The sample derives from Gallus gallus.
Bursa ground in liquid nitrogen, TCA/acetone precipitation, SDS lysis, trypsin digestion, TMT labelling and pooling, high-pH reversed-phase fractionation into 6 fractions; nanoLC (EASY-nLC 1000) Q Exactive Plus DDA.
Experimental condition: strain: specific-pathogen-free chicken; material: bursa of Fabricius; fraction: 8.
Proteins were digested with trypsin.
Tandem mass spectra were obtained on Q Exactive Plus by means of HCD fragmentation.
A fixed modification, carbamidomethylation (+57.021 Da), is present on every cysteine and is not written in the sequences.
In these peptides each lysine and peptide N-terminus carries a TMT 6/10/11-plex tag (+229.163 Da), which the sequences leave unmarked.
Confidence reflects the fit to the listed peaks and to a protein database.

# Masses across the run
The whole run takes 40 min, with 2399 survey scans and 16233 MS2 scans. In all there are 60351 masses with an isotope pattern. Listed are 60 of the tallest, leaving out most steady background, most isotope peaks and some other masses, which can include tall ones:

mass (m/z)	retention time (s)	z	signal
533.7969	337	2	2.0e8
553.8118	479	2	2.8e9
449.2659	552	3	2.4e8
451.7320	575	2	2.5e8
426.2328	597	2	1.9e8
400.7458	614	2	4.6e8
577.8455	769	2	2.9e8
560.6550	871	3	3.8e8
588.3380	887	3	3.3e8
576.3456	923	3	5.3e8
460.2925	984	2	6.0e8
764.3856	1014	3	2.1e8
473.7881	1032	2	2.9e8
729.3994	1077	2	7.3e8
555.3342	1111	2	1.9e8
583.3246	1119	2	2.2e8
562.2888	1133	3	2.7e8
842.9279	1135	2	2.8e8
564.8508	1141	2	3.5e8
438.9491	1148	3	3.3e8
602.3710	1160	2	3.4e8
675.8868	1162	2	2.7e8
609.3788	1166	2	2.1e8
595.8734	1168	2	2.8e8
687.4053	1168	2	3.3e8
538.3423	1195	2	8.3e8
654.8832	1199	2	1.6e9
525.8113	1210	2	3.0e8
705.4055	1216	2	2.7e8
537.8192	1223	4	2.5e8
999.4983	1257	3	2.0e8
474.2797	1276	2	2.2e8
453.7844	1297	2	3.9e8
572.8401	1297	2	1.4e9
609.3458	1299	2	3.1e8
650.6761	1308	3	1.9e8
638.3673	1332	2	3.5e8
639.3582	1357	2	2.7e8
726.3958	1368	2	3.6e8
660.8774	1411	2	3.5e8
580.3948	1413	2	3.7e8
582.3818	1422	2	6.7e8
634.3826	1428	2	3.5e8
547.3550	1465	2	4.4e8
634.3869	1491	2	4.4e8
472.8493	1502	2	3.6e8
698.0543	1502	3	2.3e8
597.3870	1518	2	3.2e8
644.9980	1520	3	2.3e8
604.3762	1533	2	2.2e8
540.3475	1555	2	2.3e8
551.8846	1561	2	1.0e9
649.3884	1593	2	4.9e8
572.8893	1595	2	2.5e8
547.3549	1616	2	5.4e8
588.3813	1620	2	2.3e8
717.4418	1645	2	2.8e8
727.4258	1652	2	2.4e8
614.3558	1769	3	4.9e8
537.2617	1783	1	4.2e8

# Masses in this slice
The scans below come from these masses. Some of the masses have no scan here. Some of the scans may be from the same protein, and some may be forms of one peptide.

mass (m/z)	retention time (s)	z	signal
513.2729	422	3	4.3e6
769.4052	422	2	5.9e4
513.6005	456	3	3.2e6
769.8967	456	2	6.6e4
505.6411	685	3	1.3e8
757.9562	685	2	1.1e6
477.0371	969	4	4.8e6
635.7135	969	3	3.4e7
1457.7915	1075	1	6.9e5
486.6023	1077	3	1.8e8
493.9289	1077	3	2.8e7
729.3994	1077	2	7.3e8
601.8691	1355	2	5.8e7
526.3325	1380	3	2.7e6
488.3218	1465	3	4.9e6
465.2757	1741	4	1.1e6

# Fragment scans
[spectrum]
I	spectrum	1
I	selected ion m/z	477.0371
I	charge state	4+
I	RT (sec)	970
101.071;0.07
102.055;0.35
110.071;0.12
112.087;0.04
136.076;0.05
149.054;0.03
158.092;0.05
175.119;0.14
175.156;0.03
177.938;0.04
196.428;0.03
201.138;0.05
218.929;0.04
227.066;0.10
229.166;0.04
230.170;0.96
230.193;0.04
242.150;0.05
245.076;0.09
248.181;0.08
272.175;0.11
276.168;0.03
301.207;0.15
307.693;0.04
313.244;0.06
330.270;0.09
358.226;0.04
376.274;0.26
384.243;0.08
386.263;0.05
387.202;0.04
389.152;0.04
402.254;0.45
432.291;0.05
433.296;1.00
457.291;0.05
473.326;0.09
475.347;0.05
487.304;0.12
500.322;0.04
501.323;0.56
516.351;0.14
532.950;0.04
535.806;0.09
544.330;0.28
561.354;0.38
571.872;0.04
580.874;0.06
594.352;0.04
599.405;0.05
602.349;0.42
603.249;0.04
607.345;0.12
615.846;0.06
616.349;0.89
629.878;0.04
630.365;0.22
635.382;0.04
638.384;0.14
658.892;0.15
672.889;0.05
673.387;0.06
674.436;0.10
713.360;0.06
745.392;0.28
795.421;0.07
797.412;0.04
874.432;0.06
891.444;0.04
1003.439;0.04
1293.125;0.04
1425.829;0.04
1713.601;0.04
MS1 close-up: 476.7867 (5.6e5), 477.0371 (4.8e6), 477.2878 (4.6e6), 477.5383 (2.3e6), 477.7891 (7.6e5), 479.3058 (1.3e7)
Fragment assignments: 376.274 y1; 433.296 y2; 561.354 y3; 674.436 y4; 516.351 y5²⁺; 580.874 y6²⁺; 638.384 y7²⁺; 301.207 b1; 402.254 b2; 501.323 b3; 630.365 b4; 745.392 b5; 874.432 b6; 616.349 b7²⁺; 672.889 b8²⁺; 544.330 y3-NH3; 571.872 y6-H2O²⁺; 629.878 y7-NH3²⁺; 384.243 b2-H2O; 607.345 b7-H2O²⁺; 473.326 a3; 227.066 internal ED-H2O; 242.150 internal LQ; 245.076 internal ED; 487.304 internal EK; 599.405 internal KLQ; 101.071 imm Q; 102.055 imm E; 230.170 tag ion; 673.387 b8²⁺ M+1
First choice: ATVEDEKLQGK
ID confidence: 99%
Source protein: a variant or close relative of Heat shock cognate 71 kDa protein (HSPA8, O73885)

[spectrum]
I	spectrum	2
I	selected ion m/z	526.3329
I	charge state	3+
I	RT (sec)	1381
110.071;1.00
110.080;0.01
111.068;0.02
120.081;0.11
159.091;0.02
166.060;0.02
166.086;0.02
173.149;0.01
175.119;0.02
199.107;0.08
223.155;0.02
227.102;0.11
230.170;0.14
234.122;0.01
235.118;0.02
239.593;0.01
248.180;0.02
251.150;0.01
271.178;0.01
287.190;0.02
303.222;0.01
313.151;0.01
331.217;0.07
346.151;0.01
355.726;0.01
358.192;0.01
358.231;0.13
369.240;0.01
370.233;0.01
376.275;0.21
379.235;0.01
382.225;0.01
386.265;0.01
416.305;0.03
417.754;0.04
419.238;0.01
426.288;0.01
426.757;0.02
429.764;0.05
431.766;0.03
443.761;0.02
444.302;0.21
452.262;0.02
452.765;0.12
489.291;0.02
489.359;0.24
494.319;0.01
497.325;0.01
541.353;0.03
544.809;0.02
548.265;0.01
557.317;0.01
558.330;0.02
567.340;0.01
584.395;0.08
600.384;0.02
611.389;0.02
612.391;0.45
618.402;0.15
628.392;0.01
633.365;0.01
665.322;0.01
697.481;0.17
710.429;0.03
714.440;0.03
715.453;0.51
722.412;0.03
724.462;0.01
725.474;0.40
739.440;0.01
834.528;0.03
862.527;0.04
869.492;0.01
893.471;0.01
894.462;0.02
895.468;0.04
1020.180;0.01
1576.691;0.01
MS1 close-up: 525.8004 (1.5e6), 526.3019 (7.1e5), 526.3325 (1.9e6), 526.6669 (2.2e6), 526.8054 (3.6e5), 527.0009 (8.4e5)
Fragment assignments: 376.275 y1; 489.359 y2; 618.402 y3; 715.453 y4; 358.231 y4²⁺; 426.757 y5²⁺; 331.217 b1; 444.302 b2; 541.353 b3; 612.391 b4; 725.474 b5; 862.527 b6; 431.766 b6²⁺; 417.754 y5-H2O²⁺; 426.288 b2-H2O; 303.222 a1; 416.305 a2; 584.395 a4; 697.481 a5; 199.107 internal PE-CO; 223.155 internal LH-CO; 227.102 internal PE; 235.118 internal HP; 251.150 internal LH; 419.238 internal PALH; 110.071 imm H; 230.170 tag ion
First choice: TLPALHPEIK
ID confidence: 99%
Source protein: Activating signal cointegrator 1 complex subunit 2 (ASCC2, E1C288)

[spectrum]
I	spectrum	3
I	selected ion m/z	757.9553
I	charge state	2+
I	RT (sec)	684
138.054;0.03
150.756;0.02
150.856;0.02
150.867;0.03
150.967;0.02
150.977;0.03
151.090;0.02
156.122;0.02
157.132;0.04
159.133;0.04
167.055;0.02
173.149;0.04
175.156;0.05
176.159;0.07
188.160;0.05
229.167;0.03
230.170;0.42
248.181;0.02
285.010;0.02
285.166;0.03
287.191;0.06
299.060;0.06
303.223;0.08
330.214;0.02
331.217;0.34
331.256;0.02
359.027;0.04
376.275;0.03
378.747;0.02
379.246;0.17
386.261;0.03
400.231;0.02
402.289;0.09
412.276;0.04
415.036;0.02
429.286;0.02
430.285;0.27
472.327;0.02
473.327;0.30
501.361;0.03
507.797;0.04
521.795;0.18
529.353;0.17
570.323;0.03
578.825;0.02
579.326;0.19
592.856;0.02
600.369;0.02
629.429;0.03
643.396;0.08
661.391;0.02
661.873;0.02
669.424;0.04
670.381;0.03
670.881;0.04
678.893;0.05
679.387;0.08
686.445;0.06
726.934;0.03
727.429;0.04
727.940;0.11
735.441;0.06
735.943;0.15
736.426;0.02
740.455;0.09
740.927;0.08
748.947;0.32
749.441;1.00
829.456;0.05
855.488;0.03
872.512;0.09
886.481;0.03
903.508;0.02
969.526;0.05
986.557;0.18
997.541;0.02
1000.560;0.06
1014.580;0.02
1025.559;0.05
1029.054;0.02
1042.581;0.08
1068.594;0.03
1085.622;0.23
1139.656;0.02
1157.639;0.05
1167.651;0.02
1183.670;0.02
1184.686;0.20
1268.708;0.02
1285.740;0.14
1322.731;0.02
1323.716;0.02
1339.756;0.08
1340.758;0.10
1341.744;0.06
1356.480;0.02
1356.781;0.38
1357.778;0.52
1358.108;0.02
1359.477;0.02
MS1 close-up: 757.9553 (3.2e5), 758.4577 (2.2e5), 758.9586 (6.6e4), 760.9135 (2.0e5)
Fragment assignments: 376.275 y1; 473.327 y2; 629.429 y3; 686.445 y4; 379.246 y5²⁺; 872.512 y6; 986.557 y7; 1085.622 y8; 1184.686 y9; 592.856 y9²⁺; 331.217 b1; 430.285 b2; 529.353 b3; 643.396 b4; 829.456 b6; 886.481 b7; 1042.581 b8; 521.795 b8²⁺; 570.323 b9²⁺; 669.424 y4-NH3; 740.455 y5-NH3; 855.488 y6-NH3; 969.526 y7-NH3; 1068.594 y8-NH3; 412.276 b2-H2O; 1025.559 b8-NH3; 303.223 a1; 402.289 a2; 501.361 a3; 1014.580 a8; 748.947 p-H2O²⁺; 749.441 p-NH3²⁺; 285.166 internal AGR; 230.170 tag ion
First choice: TVVNDAGRPK
ID confidence: 99%
Source protein: Heat shock cognate 71 kDa protein (HSPA8, O73885)

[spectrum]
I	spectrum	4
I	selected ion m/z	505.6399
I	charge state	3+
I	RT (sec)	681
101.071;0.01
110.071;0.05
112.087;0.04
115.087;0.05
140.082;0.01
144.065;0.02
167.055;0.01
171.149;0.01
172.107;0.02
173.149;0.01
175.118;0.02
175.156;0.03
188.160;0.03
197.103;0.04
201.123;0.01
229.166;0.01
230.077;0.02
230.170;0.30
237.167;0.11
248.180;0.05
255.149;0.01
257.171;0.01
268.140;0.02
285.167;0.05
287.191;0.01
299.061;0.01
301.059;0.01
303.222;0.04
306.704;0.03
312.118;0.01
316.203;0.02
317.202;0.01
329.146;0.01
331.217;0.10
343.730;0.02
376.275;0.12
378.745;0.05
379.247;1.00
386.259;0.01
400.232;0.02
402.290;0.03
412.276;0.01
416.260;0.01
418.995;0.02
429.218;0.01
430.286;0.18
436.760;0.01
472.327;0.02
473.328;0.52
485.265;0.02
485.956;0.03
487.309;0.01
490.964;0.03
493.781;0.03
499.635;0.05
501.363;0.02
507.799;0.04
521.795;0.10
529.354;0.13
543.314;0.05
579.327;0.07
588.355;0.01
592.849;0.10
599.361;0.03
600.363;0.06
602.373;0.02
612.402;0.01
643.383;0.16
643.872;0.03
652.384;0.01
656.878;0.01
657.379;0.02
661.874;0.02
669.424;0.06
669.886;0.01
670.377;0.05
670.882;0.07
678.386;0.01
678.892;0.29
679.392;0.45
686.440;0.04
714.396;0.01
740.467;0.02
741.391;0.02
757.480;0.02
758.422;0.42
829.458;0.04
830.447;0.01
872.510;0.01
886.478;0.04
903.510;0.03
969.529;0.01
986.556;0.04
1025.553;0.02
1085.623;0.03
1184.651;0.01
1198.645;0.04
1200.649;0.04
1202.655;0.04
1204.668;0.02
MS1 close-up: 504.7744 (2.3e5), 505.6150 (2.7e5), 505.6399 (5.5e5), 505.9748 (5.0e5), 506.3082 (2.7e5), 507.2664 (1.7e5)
The same neutral mass as scan 3, in a different charge state and at about the same time. Shared peaks include scan 3's b8²⁺, y1, y2, y5²⁺, y6, y7, y8 and y9²⁺.
Fragment assignments: 376.275 y1; 473.328 y2; 237.167 y2²⁺; 343.730 y4²⁺; 757.480 y5; 379.247 y5²⁺; 872.510 y6; 436.760 y6²⁺; 986.556 y7; 493.781 y7²⁺; 1085.623 y8; 543.314 y8²⁺; 592.849 y9²⁺; 331.217 b1; 430.286 b2; 529.354 b3; 758.422 b5; 829.458 b6; 886.478 b7; 521.795 b8²⁺; 612.402 y3-NH3; 306.704 y3-NH3²⁺; 669.424 y4-NH3; 969.529 y7-NH3; 485.265 y7-NH3²⁺; 412.276 b2-H2O; 741.391 b5-NH3; 1025.553 b8-NH3; 303.222 a1; 402.290 a2; 501.363 a3; 499.635 p-H2O³⁺; 230.077 internal ND; 285.167 internal AGR; 329.146 internal VND; 112.087 imm R-NH3; 230.170 tag ion
First choice: TVVNDAGRPK
ID confidence: 99%
Source protein: Heat shock cognate 71 kDa protein (HSPA8, O73885)

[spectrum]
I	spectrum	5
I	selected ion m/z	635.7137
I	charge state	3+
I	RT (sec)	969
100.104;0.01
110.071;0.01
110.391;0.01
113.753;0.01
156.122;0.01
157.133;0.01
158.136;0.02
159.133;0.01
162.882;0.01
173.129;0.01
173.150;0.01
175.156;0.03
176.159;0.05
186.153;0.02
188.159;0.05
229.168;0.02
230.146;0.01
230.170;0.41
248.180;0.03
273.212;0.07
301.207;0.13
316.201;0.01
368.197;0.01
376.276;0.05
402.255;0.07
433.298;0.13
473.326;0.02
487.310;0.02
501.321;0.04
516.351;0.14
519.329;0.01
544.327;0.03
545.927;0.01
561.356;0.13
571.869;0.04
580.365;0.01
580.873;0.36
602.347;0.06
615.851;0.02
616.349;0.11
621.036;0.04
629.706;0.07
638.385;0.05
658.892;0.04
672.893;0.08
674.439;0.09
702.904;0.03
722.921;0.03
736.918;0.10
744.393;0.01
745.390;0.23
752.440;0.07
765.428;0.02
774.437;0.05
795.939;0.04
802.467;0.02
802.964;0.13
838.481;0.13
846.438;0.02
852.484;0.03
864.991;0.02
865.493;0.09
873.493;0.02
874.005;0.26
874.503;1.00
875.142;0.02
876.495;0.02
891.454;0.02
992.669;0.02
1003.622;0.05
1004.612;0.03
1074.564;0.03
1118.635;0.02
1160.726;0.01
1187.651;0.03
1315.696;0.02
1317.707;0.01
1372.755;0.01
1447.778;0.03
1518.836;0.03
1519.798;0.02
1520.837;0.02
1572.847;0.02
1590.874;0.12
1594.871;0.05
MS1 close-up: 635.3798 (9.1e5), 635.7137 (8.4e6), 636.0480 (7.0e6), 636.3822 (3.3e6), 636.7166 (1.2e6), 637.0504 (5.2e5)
Same neutral mass as scan 1, in a different charge state and at about the same time. Recurring here: scan 1's b8²⁺, y1, y2, y3, y4, y5²⁺, y6²⁺ and y7²⁺.
Fragment assignments: 376.276 y1; 433.298 y2; 561.356 y3; 674.439 y4; 516.351 y5²⁺; 1160.726 y6; 580.873 y6²⁺; 638.385 y7²⁺; 702.904 y8²⁺; 752.440 y9²⁺; 802.964 y10²⁺; 301.207 b1; 402.255 b2; 501.321 b3; 745.390 b5; 616.349 b7²⁺; 672.893 b8²⁺; 736.918 b9²⁺; 765.428 b10²⁺; 544.327 y3-NH3; 571.869 y6-H2O²⁺; 273.212 a1; 473.326 a3; 629.706 p-H2O³⁺; 487.310 internal EK; 230.170 tag ion
First choice: ATVEDEKLQGK
ID confidence: 99%
Source protein: a variant or close relative of Heat shock cognate 71 kDa protein (HSPA8, O73885)

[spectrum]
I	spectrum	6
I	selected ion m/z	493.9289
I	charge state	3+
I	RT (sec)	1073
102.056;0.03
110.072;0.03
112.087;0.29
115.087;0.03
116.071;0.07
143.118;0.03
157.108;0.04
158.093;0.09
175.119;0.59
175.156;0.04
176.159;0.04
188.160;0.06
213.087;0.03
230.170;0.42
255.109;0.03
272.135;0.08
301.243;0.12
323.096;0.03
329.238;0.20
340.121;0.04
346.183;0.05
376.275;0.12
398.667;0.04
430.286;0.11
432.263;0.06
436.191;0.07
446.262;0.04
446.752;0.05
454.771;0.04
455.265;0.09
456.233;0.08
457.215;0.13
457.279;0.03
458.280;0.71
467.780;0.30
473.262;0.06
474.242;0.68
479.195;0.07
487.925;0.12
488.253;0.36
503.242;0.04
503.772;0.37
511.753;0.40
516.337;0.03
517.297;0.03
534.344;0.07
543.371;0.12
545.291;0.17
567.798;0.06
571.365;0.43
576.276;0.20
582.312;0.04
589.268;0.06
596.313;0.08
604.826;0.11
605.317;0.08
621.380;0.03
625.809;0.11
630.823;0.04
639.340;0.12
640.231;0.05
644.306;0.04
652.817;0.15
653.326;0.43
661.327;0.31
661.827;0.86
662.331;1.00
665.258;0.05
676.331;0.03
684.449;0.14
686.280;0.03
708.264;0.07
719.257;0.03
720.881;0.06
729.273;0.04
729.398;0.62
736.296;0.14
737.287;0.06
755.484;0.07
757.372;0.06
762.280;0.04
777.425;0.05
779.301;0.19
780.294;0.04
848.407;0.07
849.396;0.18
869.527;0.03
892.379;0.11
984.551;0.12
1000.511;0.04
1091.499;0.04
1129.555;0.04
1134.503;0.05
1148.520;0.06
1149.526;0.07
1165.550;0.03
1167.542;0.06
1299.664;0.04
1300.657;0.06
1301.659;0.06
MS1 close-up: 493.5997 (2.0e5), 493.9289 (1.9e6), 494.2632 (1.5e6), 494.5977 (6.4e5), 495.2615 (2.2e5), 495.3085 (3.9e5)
Fragment assignments: 175.119 y1; 346.183 y3; 474.242 y4; 398.667 y7²⁺; 511.753 y9²⁺; 576.276 y10²⁺; 329.238 b1; 458.280 b2; 571.365 b3; 684.449 b4; 755.484 b5; 869.527 b6; 157.108 y1-H2O; 158.093 y1-NH3; 272.135 y2-NH3; 456.233 y4-H2O; 457.215 y4-NH3; 708.264 y6-NH3; 779.301 y7-NH3; 892.379 y8-NH3; 503.242 y9-NH3²⁺; 301.243 a1; 430.286 a2; 543.371 a3; 487.925 p-H2O³⁺; 488.253 p-NH3³⁺; 323.096 internal AND(+21.98); 102.056 imm E; 112.087 imm R-NH3; 230.170 tag ion
First choice: VEIIANDQGNR + a sodium ion in place of a proton (+21.982 Da) (site open)
ID confidence: 90%
Source protein: Heat shock cognate 71 kDa protein (HSPA8, O73885) (or a close relative)

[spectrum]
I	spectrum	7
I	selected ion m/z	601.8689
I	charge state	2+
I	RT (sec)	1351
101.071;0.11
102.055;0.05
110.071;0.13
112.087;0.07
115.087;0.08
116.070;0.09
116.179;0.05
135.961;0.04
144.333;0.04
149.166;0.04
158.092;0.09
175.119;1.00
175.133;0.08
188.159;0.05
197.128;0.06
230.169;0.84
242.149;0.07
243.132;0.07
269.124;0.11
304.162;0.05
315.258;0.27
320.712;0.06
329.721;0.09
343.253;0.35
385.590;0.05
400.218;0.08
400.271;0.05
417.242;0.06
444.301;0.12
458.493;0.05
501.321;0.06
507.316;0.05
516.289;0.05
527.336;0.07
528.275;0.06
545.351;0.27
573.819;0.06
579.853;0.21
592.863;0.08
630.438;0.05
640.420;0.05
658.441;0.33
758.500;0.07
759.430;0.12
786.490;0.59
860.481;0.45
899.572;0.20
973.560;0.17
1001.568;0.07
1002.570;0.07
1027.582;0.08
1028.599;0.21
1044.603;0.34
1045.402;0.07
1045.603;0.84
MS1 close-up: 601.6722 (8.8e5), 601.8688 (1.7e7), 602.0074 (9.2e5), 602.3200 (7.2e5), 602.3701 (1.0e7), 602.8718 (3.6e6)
Fragment assignments: 175.119 y1; 304.162 y2; 417.242 y3; 759.430 y6; 860.481 y7; 343.253 b1; 444.301 b2; 545.351 b3; 658.441 b4; 786.490 b5; 899.572 b6; 1028.599 b7; 158.092 y1-NH3; 400.218 y3-NH3; 528.275 y4-NH3; 527.336 b3-H2O; 640.420 b4-H2O; 315.258 a1; 630.438 a4; 758.500 a5; 592.863 p-H2O²⁺; 242.149 internal LQ; 243.132 internal LE; 101.071 imm Q; 102.055 imm E; 112.087 imm R-NH3; 230.169 tag ion
First choice: ITTLQLER
ID confidence: 99%
Source protein: Eukaryotic translation initiation factor 3 subunit A (EIF3A, A0A8V0XE72)

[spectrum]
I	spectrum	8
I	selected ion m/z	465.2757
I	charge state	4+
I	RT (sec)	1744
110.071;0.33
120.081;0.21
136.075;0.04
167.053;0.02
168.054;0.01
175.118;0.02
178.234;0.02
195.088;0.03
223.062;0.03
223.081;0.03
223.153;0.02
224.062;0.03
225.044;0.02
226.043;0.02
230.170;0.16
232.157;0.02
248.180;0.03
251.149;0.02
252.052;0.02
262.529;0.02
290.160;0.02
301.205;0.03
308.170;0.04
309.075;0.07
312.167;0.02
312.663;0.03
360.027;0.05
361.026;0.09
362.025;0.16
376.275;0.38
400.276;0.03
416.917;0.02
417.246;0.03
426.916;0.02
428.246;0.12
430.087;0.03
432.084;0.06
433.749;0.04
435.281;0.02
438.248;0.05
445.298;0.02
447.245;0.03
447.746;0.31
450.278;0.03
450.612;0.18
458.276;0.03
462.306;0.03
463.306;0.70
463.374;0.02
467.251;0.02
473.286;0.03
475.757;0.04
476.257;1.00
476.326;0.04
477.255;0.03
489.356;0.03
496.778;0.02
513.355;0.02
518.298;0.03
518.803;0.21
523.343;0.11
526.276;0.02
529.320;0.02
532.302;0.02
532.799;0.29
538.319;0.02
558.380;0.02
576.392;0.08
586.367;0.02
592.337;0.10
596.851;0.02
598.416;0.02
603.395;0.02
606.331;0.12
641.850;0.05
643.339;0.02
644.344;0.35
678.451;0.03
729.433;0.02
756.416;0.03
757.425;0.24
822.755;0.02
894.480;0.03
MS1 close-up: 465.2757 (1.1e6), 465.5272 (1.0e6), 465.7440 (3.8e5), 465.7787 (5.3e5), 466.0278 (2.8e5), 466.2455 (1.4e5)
Fragment assignments: 376.275 y1; 463.306 y2; 232.157 y2²⁺; 576.392 y3; 301.205 b1; 400.276 b2; 529.320 b3; 644.344 b4; 757.425 b5; 894.480 b6; 447.746 b6²⁺; 476.257 b7²⁺; 532.799 b8²⁺; 606.331 b9²⁺; 641.850 b10²⁺; 445.298 y2-H2O; 223.153 y2-H2O²⁺; 558.380 y3-H2O; 467.251 b7-H2O²⁺; 729.433 a5; 195.088 internal HG; 251.149 internal IH; 308.170 internal IHG; 110.071 imm H; 120.081 imm F; 230.170 tag ion
First choice: AVEDIHGLFALSK
ID confidence: 99%
Source protein: Eukaryotic translation initiation factor 3 subunit A (EIF3A, A0A8V0XE72)

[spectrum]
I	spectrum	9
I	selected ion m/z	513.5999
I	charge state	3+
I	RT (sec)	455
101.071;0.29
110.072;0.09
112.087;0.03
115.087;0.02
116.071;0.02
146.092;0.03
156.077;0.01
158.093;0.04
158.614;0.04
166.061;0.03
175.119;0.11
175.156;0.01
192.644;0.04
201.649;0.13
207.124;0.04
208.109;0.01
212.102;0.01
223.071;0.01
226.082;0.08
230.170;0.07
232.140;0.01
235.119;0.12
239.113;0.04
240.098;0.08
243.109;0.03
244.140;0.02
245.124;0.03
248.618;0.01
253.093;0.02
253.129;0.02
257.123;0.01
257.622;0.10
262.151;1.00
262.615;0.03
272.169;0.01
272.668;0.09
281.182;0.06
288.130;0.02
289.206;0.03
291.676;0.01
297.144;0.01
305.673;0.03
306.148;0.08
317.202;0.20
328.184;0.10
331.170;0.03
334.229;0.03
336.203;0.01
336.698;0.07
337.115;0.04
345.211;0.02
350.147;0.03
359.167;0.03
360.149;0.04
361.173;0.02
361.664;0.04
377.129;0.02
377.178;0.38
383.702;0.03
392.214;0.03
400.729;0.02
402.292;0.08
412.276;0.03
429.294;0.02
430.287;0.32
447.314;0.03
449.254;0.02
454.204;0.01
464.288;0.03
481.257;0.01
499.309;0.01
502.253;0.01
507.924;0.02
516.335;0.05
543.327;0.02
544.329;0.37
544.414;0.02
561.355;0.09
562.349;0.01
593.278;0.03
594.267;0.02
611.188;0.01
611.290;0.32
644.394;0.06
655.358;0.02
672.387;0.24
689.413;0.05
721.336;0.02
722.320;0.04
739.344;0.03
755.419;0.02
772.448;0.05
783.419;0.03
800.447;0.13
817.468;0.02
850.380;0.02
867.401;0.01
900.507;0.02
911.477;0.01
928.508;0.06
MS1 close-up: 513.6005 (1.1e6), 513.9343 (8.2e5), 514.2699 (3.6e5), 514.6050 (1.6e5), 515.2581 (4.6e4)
Fragment assignments: 175.119 y1; 262.151 y2; 377.178 y3; 257.622 y4²⁺; 611.290 y5; 306.148 y5²⁺; 739.344 y6; 867.401 y7; 317.202 b1; 430.287 b2; 544.329 b3; 672.387 b4; 800.447 b5; 928.508 b6; 158.093 y1-NH3; 244.140 y2-H2O; 245.124 y2-NH3; 359.167 y3-H2O; 360.149 y3-NH3; 248.618 y4-H2O²⁺; 593.278 y5-H2O; 594.267 y5-NH3; 297.144 y5-H2O²⁺; 721.336 y6-H2O; 722.320 y6-NH3; 361.173 y6-H2O²⁺; 361.664 y6-NH3²⁺; 850.380 y7-NH3; 412.276 b2-H2O; 655.358 b4-NH3; 783.419 b5-NH3; 911.477 b6-NH3; 289.206 a1; 402.292 a2; 516.335 a3; 644.394 a4; 772.448 a5; 900.507 a6; 507.924 p-NH3³⁺; 207.124 internal PH-CO; 235.119 internal PH; 243.109 internal NQ; 253.093 internal HN(+0.98); 257.123 internal QQ; 350.147 internal PHN(+0.98); 101.071 imm Q; 110.072 imm H; 112.087 imm R-NH3; 230.170 tag ion
First choice: SINQQQPHN(+0.98)SR
ID confidence: 99%
Source protein: Synaptosomal-associated protein (SNAP23, A0A8V0Z410)

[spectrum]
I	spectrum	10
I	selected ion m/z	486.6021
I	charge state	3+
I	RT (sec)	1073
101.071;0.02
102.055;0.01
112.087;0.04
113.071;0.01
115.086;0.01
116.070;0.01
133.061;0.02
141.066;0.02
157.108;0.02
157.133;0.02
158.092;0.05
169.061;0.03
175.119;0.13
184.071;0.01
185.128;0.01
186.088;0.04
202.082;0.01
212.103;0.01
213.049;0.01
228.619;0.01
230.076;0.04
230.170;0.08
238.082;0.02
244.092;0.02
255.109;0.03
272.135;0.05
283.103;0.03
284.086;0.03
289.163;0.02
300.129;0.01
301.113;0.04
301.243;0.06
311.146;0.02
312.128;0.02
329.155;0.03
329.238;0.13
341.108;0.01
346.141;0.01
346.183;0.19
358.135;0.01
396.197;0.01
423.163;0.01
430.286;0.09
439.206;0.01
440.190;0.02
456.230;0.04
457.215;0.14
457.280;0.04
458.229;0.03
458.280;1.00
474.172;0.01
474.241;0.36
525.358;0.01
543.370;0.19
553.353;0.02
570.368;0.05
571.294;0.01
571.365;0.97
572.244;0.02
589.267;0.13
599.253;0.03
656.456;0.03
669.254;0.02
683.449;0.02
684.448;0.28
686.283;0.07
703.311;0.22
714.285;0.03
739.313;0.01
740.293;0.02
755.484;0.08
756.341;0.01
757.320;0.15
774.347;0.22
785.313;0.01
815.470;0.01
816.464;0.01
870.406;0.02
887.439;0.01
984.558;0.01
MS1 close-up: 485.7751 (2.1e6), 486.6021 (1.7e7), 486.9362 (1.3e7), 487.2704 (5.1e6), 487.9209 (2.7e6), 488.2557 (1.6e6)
Relative to scan 6, this peptide measures about 21.98 Da lighter. Recurring here: scan 6's b1, b2, b3, b4, b5, y1, y3 and y4.
Fragment assignments: 175.119 y1; 289.163 y2; 346.183 y3; 474.241 y4; 589.267 y5; 703.311 y6; 774.347 y7; 887.439 y8; 329.238 b1; 458.280 b2; 571.365 b3; 684.448 b4; 755.484 b5; 984.558 b7; 157.108 y1-H2O; 158.092 y1-NH3; 272.135 y2-NH3; 329.155 y3-NH3; 456.230 y4-H2O; 457.215 y4-NH3; 572.244 y5-NH3; 686.283 y6-NH3; 756.341 y7-H2O; 757.320 y7-NH3; 870.406 y8-NH3; 553.353 b3-H2O; 301.243 a1; 430.286 a2; 543.370 a3; 656.456 a4; 157.133 internal IA-CO; 185.128 internal IA; 186.088 internal AN; 202.082 internal ND-CO; 230.076 internal ND; 244.092 internal DQ; 300.129 internal QGN; 301.113 internal AND; 358.135 internal NDQ; 101.071 imm Q; 102.055 imm E; 112.087 imm R-NH3; 230.170 tag ion
First choice: VEIIANDQGNR
ID confidence: 99%
Source protein: Heat shock cognate 71 kDa protein (HSPA8, O73885) (or a close relative)

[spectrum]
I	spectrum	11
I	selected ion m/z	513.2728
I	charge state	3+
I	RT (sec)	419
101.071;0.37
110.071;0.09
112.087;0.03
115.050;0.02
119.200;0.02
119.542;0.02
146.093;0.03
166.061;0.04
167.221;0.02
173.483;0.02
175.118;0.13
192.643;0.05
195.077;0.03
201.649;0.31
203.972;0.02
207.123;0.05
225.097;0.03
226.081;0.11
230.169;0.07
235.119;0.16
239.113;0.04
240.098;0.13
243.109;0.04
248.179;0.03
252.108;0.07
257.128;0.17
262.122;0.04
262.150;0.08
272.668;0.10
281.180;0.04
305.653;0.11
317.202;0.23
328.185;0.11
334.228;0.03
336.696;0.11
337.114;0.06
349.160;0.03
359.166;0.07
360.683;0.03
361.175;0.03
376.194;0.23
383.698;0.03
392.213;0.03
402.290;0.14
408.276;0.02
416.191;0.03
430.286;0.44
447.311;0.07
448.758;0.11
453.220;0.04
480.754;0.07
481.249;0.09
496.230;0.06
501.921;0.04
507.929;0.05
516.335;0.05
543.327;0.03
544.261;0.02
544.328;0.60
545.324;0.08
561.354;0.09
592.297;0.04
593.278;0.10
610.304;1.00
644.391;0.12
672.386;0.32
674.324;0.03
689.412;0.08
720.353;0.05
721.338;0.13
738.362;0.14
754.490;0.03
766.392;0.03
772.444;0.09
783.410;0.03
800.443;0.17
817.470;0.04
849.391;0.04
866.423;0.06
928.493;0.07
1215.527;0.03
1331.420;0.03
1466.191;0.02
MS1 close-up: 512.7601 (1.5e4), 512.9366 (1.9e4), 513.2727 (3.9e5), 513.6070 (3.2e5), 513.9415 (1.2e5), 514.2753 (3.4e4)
Against scan 9, the neutral mass is about 0.98 Da lighter. The peaks in common include that scan's b1, b2, b3, b4, b5, b6, y1 and y2. Moved by the same mass, divided by the ion's charge: scan 9's y3 to 376.194, y4²⁺ to 257.128, y5 to 610.304, y5²⁺ to 305.653, y6 to 738.362.
Fragment assignments: 175.118 y1; 262.150 y2; 376.194 y3; 257.128 y4²⁺; 610.304 y5; 305.653 y5²⁺; 738.362 y6; 866.423 y7; 317.202 b1; 430.286 b2; 544.328 b3; 672.386 b4; 800.443 b5; 928.493 b6; 359.166 y3-NH3; 496.230 y4-NH3; 592.297 y5-H2O; 593.278 y5-NH3; 720.353 y6-H2O; 721.338 y6-NH3; 360.683 y6-H2O²⁺; 361.175 y6-NH3²⁺; 849.391 y7-NH3; 783.410 b5-NH3; 402.290 a2; 516.335 a3; 644.391 a4; 772.444 a5; 207.123 internal PH-CO; 235.119 internal PH; 243.109 internal NQ; 252.108 internal HN; 349.160 internal PHN; 101.071 imm Q; 110.071 imm H; 112.087 imm R-NH3; 230.169 tag ion
First choice: SINQQQPHNSR
ID confidence: 99%
Source protein: Synaptosomal-associated protein (SNAP23, A0A8V0Z410)

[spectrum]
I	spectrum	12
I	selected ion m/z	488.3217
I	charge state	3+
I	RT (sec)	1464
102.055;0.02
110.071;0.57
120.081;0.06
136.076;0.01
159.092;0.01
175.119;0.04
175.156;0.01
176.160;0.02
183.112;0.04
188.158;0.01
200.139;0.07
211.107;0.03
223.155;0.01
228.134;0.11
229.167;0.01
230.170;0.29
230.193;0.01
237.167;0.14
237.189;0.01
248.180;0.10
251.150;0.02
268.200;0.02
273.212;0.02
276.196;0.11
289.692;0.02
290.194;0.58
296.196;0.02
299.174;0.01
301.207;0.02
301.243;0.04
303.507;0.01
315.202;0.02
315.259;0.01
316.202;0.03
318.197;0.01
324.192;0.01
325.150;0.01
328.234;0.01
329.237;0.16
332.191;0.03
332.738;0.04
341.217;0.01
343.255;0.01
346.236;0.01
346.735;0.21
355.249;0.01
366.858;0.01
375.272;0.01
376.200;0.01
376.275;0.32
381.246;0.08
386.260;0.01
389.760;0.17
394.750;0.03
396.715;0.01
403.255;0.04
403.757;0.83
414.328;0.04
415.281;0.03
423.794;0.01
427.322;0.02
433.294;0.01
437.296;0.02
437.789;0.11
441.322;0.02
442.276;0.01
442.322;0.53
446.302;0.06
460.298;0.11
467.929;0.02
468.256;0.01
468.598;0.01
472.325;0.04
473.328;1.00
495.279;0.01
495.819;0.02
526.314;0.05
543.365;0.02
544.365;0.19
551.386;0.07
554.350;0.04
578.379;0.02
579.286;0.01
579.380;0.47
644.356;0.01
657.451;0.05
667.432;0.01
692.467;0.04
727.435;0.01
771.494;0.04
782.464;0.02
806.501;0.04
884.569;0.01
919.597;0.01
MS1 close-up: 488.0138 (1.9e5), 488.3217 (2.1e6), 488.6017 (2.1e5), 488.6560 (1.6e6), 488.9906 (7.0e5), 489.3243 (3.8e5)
Fragment assignments: 376.275 y1; 473.328 y2; 237.167 y2²⁺; 544.365 y3; 657.451 y4; 771.494 y5; 884.569 y6; 341.217 y7³⁺; 329.237 b1; 442.322 b2; 579.380 b3; 290.194 b3²⁺; 692.467 b4; 346.735 b4²⁺; 806.501 b5; 403.757 b5²⁺; 919.597 b6; 460.298 b6²⁺; 495.819 b7²⁺; 394.750 b5-H2O²⁺; 301.243 a1; 414.328 a2; 551.386 a3; 200.139 internal LN-CO; 223.155 internal IH-CO; 228.134 internal LN; 251.150 internal IH; 110.071 imm H; 230.170 tag ion
First choice: VIHLNLAPK
ID confidence: 99%
Source protein: Protein RRP5 homolog (PDCD11, A0A8V0ZNQ3)

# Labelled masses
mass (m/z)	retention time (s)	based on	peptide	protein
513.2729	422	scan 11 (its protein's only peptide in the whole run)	SINQQQPHNSR	SNAP23 (rests on one peptide)
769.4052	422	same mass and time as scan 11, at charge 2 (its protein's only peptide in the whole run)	SINQQQPHNSR	SNAP23 (rests on one peptide)
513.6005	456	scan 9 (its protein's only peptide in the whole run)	SINQQQPHN(+0.98)SR	SNAP23 (rests on one peptide)
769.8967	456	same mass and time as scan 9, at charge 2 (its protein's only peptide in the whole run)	SINQQQPHN(+0.98)SR	SNAP23 (rests on one peptide)
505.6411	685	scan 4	TVVNDAGRPK	HSPA8
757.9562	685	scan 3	TVVNDAGRPK	HSPA8
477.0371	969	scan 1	ATVEDEKLQGK	a variant or close relative of HSPA8
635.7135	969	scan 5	ATVEDEKLQGK	a variant or close relative of HSPA8
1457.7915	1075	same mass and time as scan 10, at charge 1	VEIIANDQGNR	HSPA8 (or a close relative)
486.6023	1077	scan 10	VEIIANDQGNR	HSPA8 (or a close relative)
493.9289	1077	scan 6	VEIIANDQGNR with a sodium ion in place of a proton (+21.982 Da); the site is not settled	HSPA8 (or a close relative)
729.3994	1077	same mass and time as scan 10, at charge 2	VEIIANDQGNR	HSPA8 (or a close relative)
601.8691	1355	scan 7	ITTLQLER	EIF3A
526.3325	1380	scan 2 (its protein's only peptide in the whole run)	TLPALHPEIK	ASCC2 (rests on one peptide)
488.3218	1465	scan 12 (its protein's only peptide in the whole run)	VIHLNLAPK	PDCD11 (rests on one peptide)
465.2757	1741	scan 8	AVEDIHGLFALSK	EIF3A

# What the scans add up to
- Scans 1, 3, 4, 5, 6 and 10: 3 peptides of Heat shock cognate 71 kDa protein (HSPA8, O73885) or of its close relatives.
- Scans 7 and 8: 2 peptides of Eukaryotic translation initiation factor 3 subunit A (EIF3A, A0A8V0XE72). These scans cover residues 252-264 and 733-740 of its 1394 residues.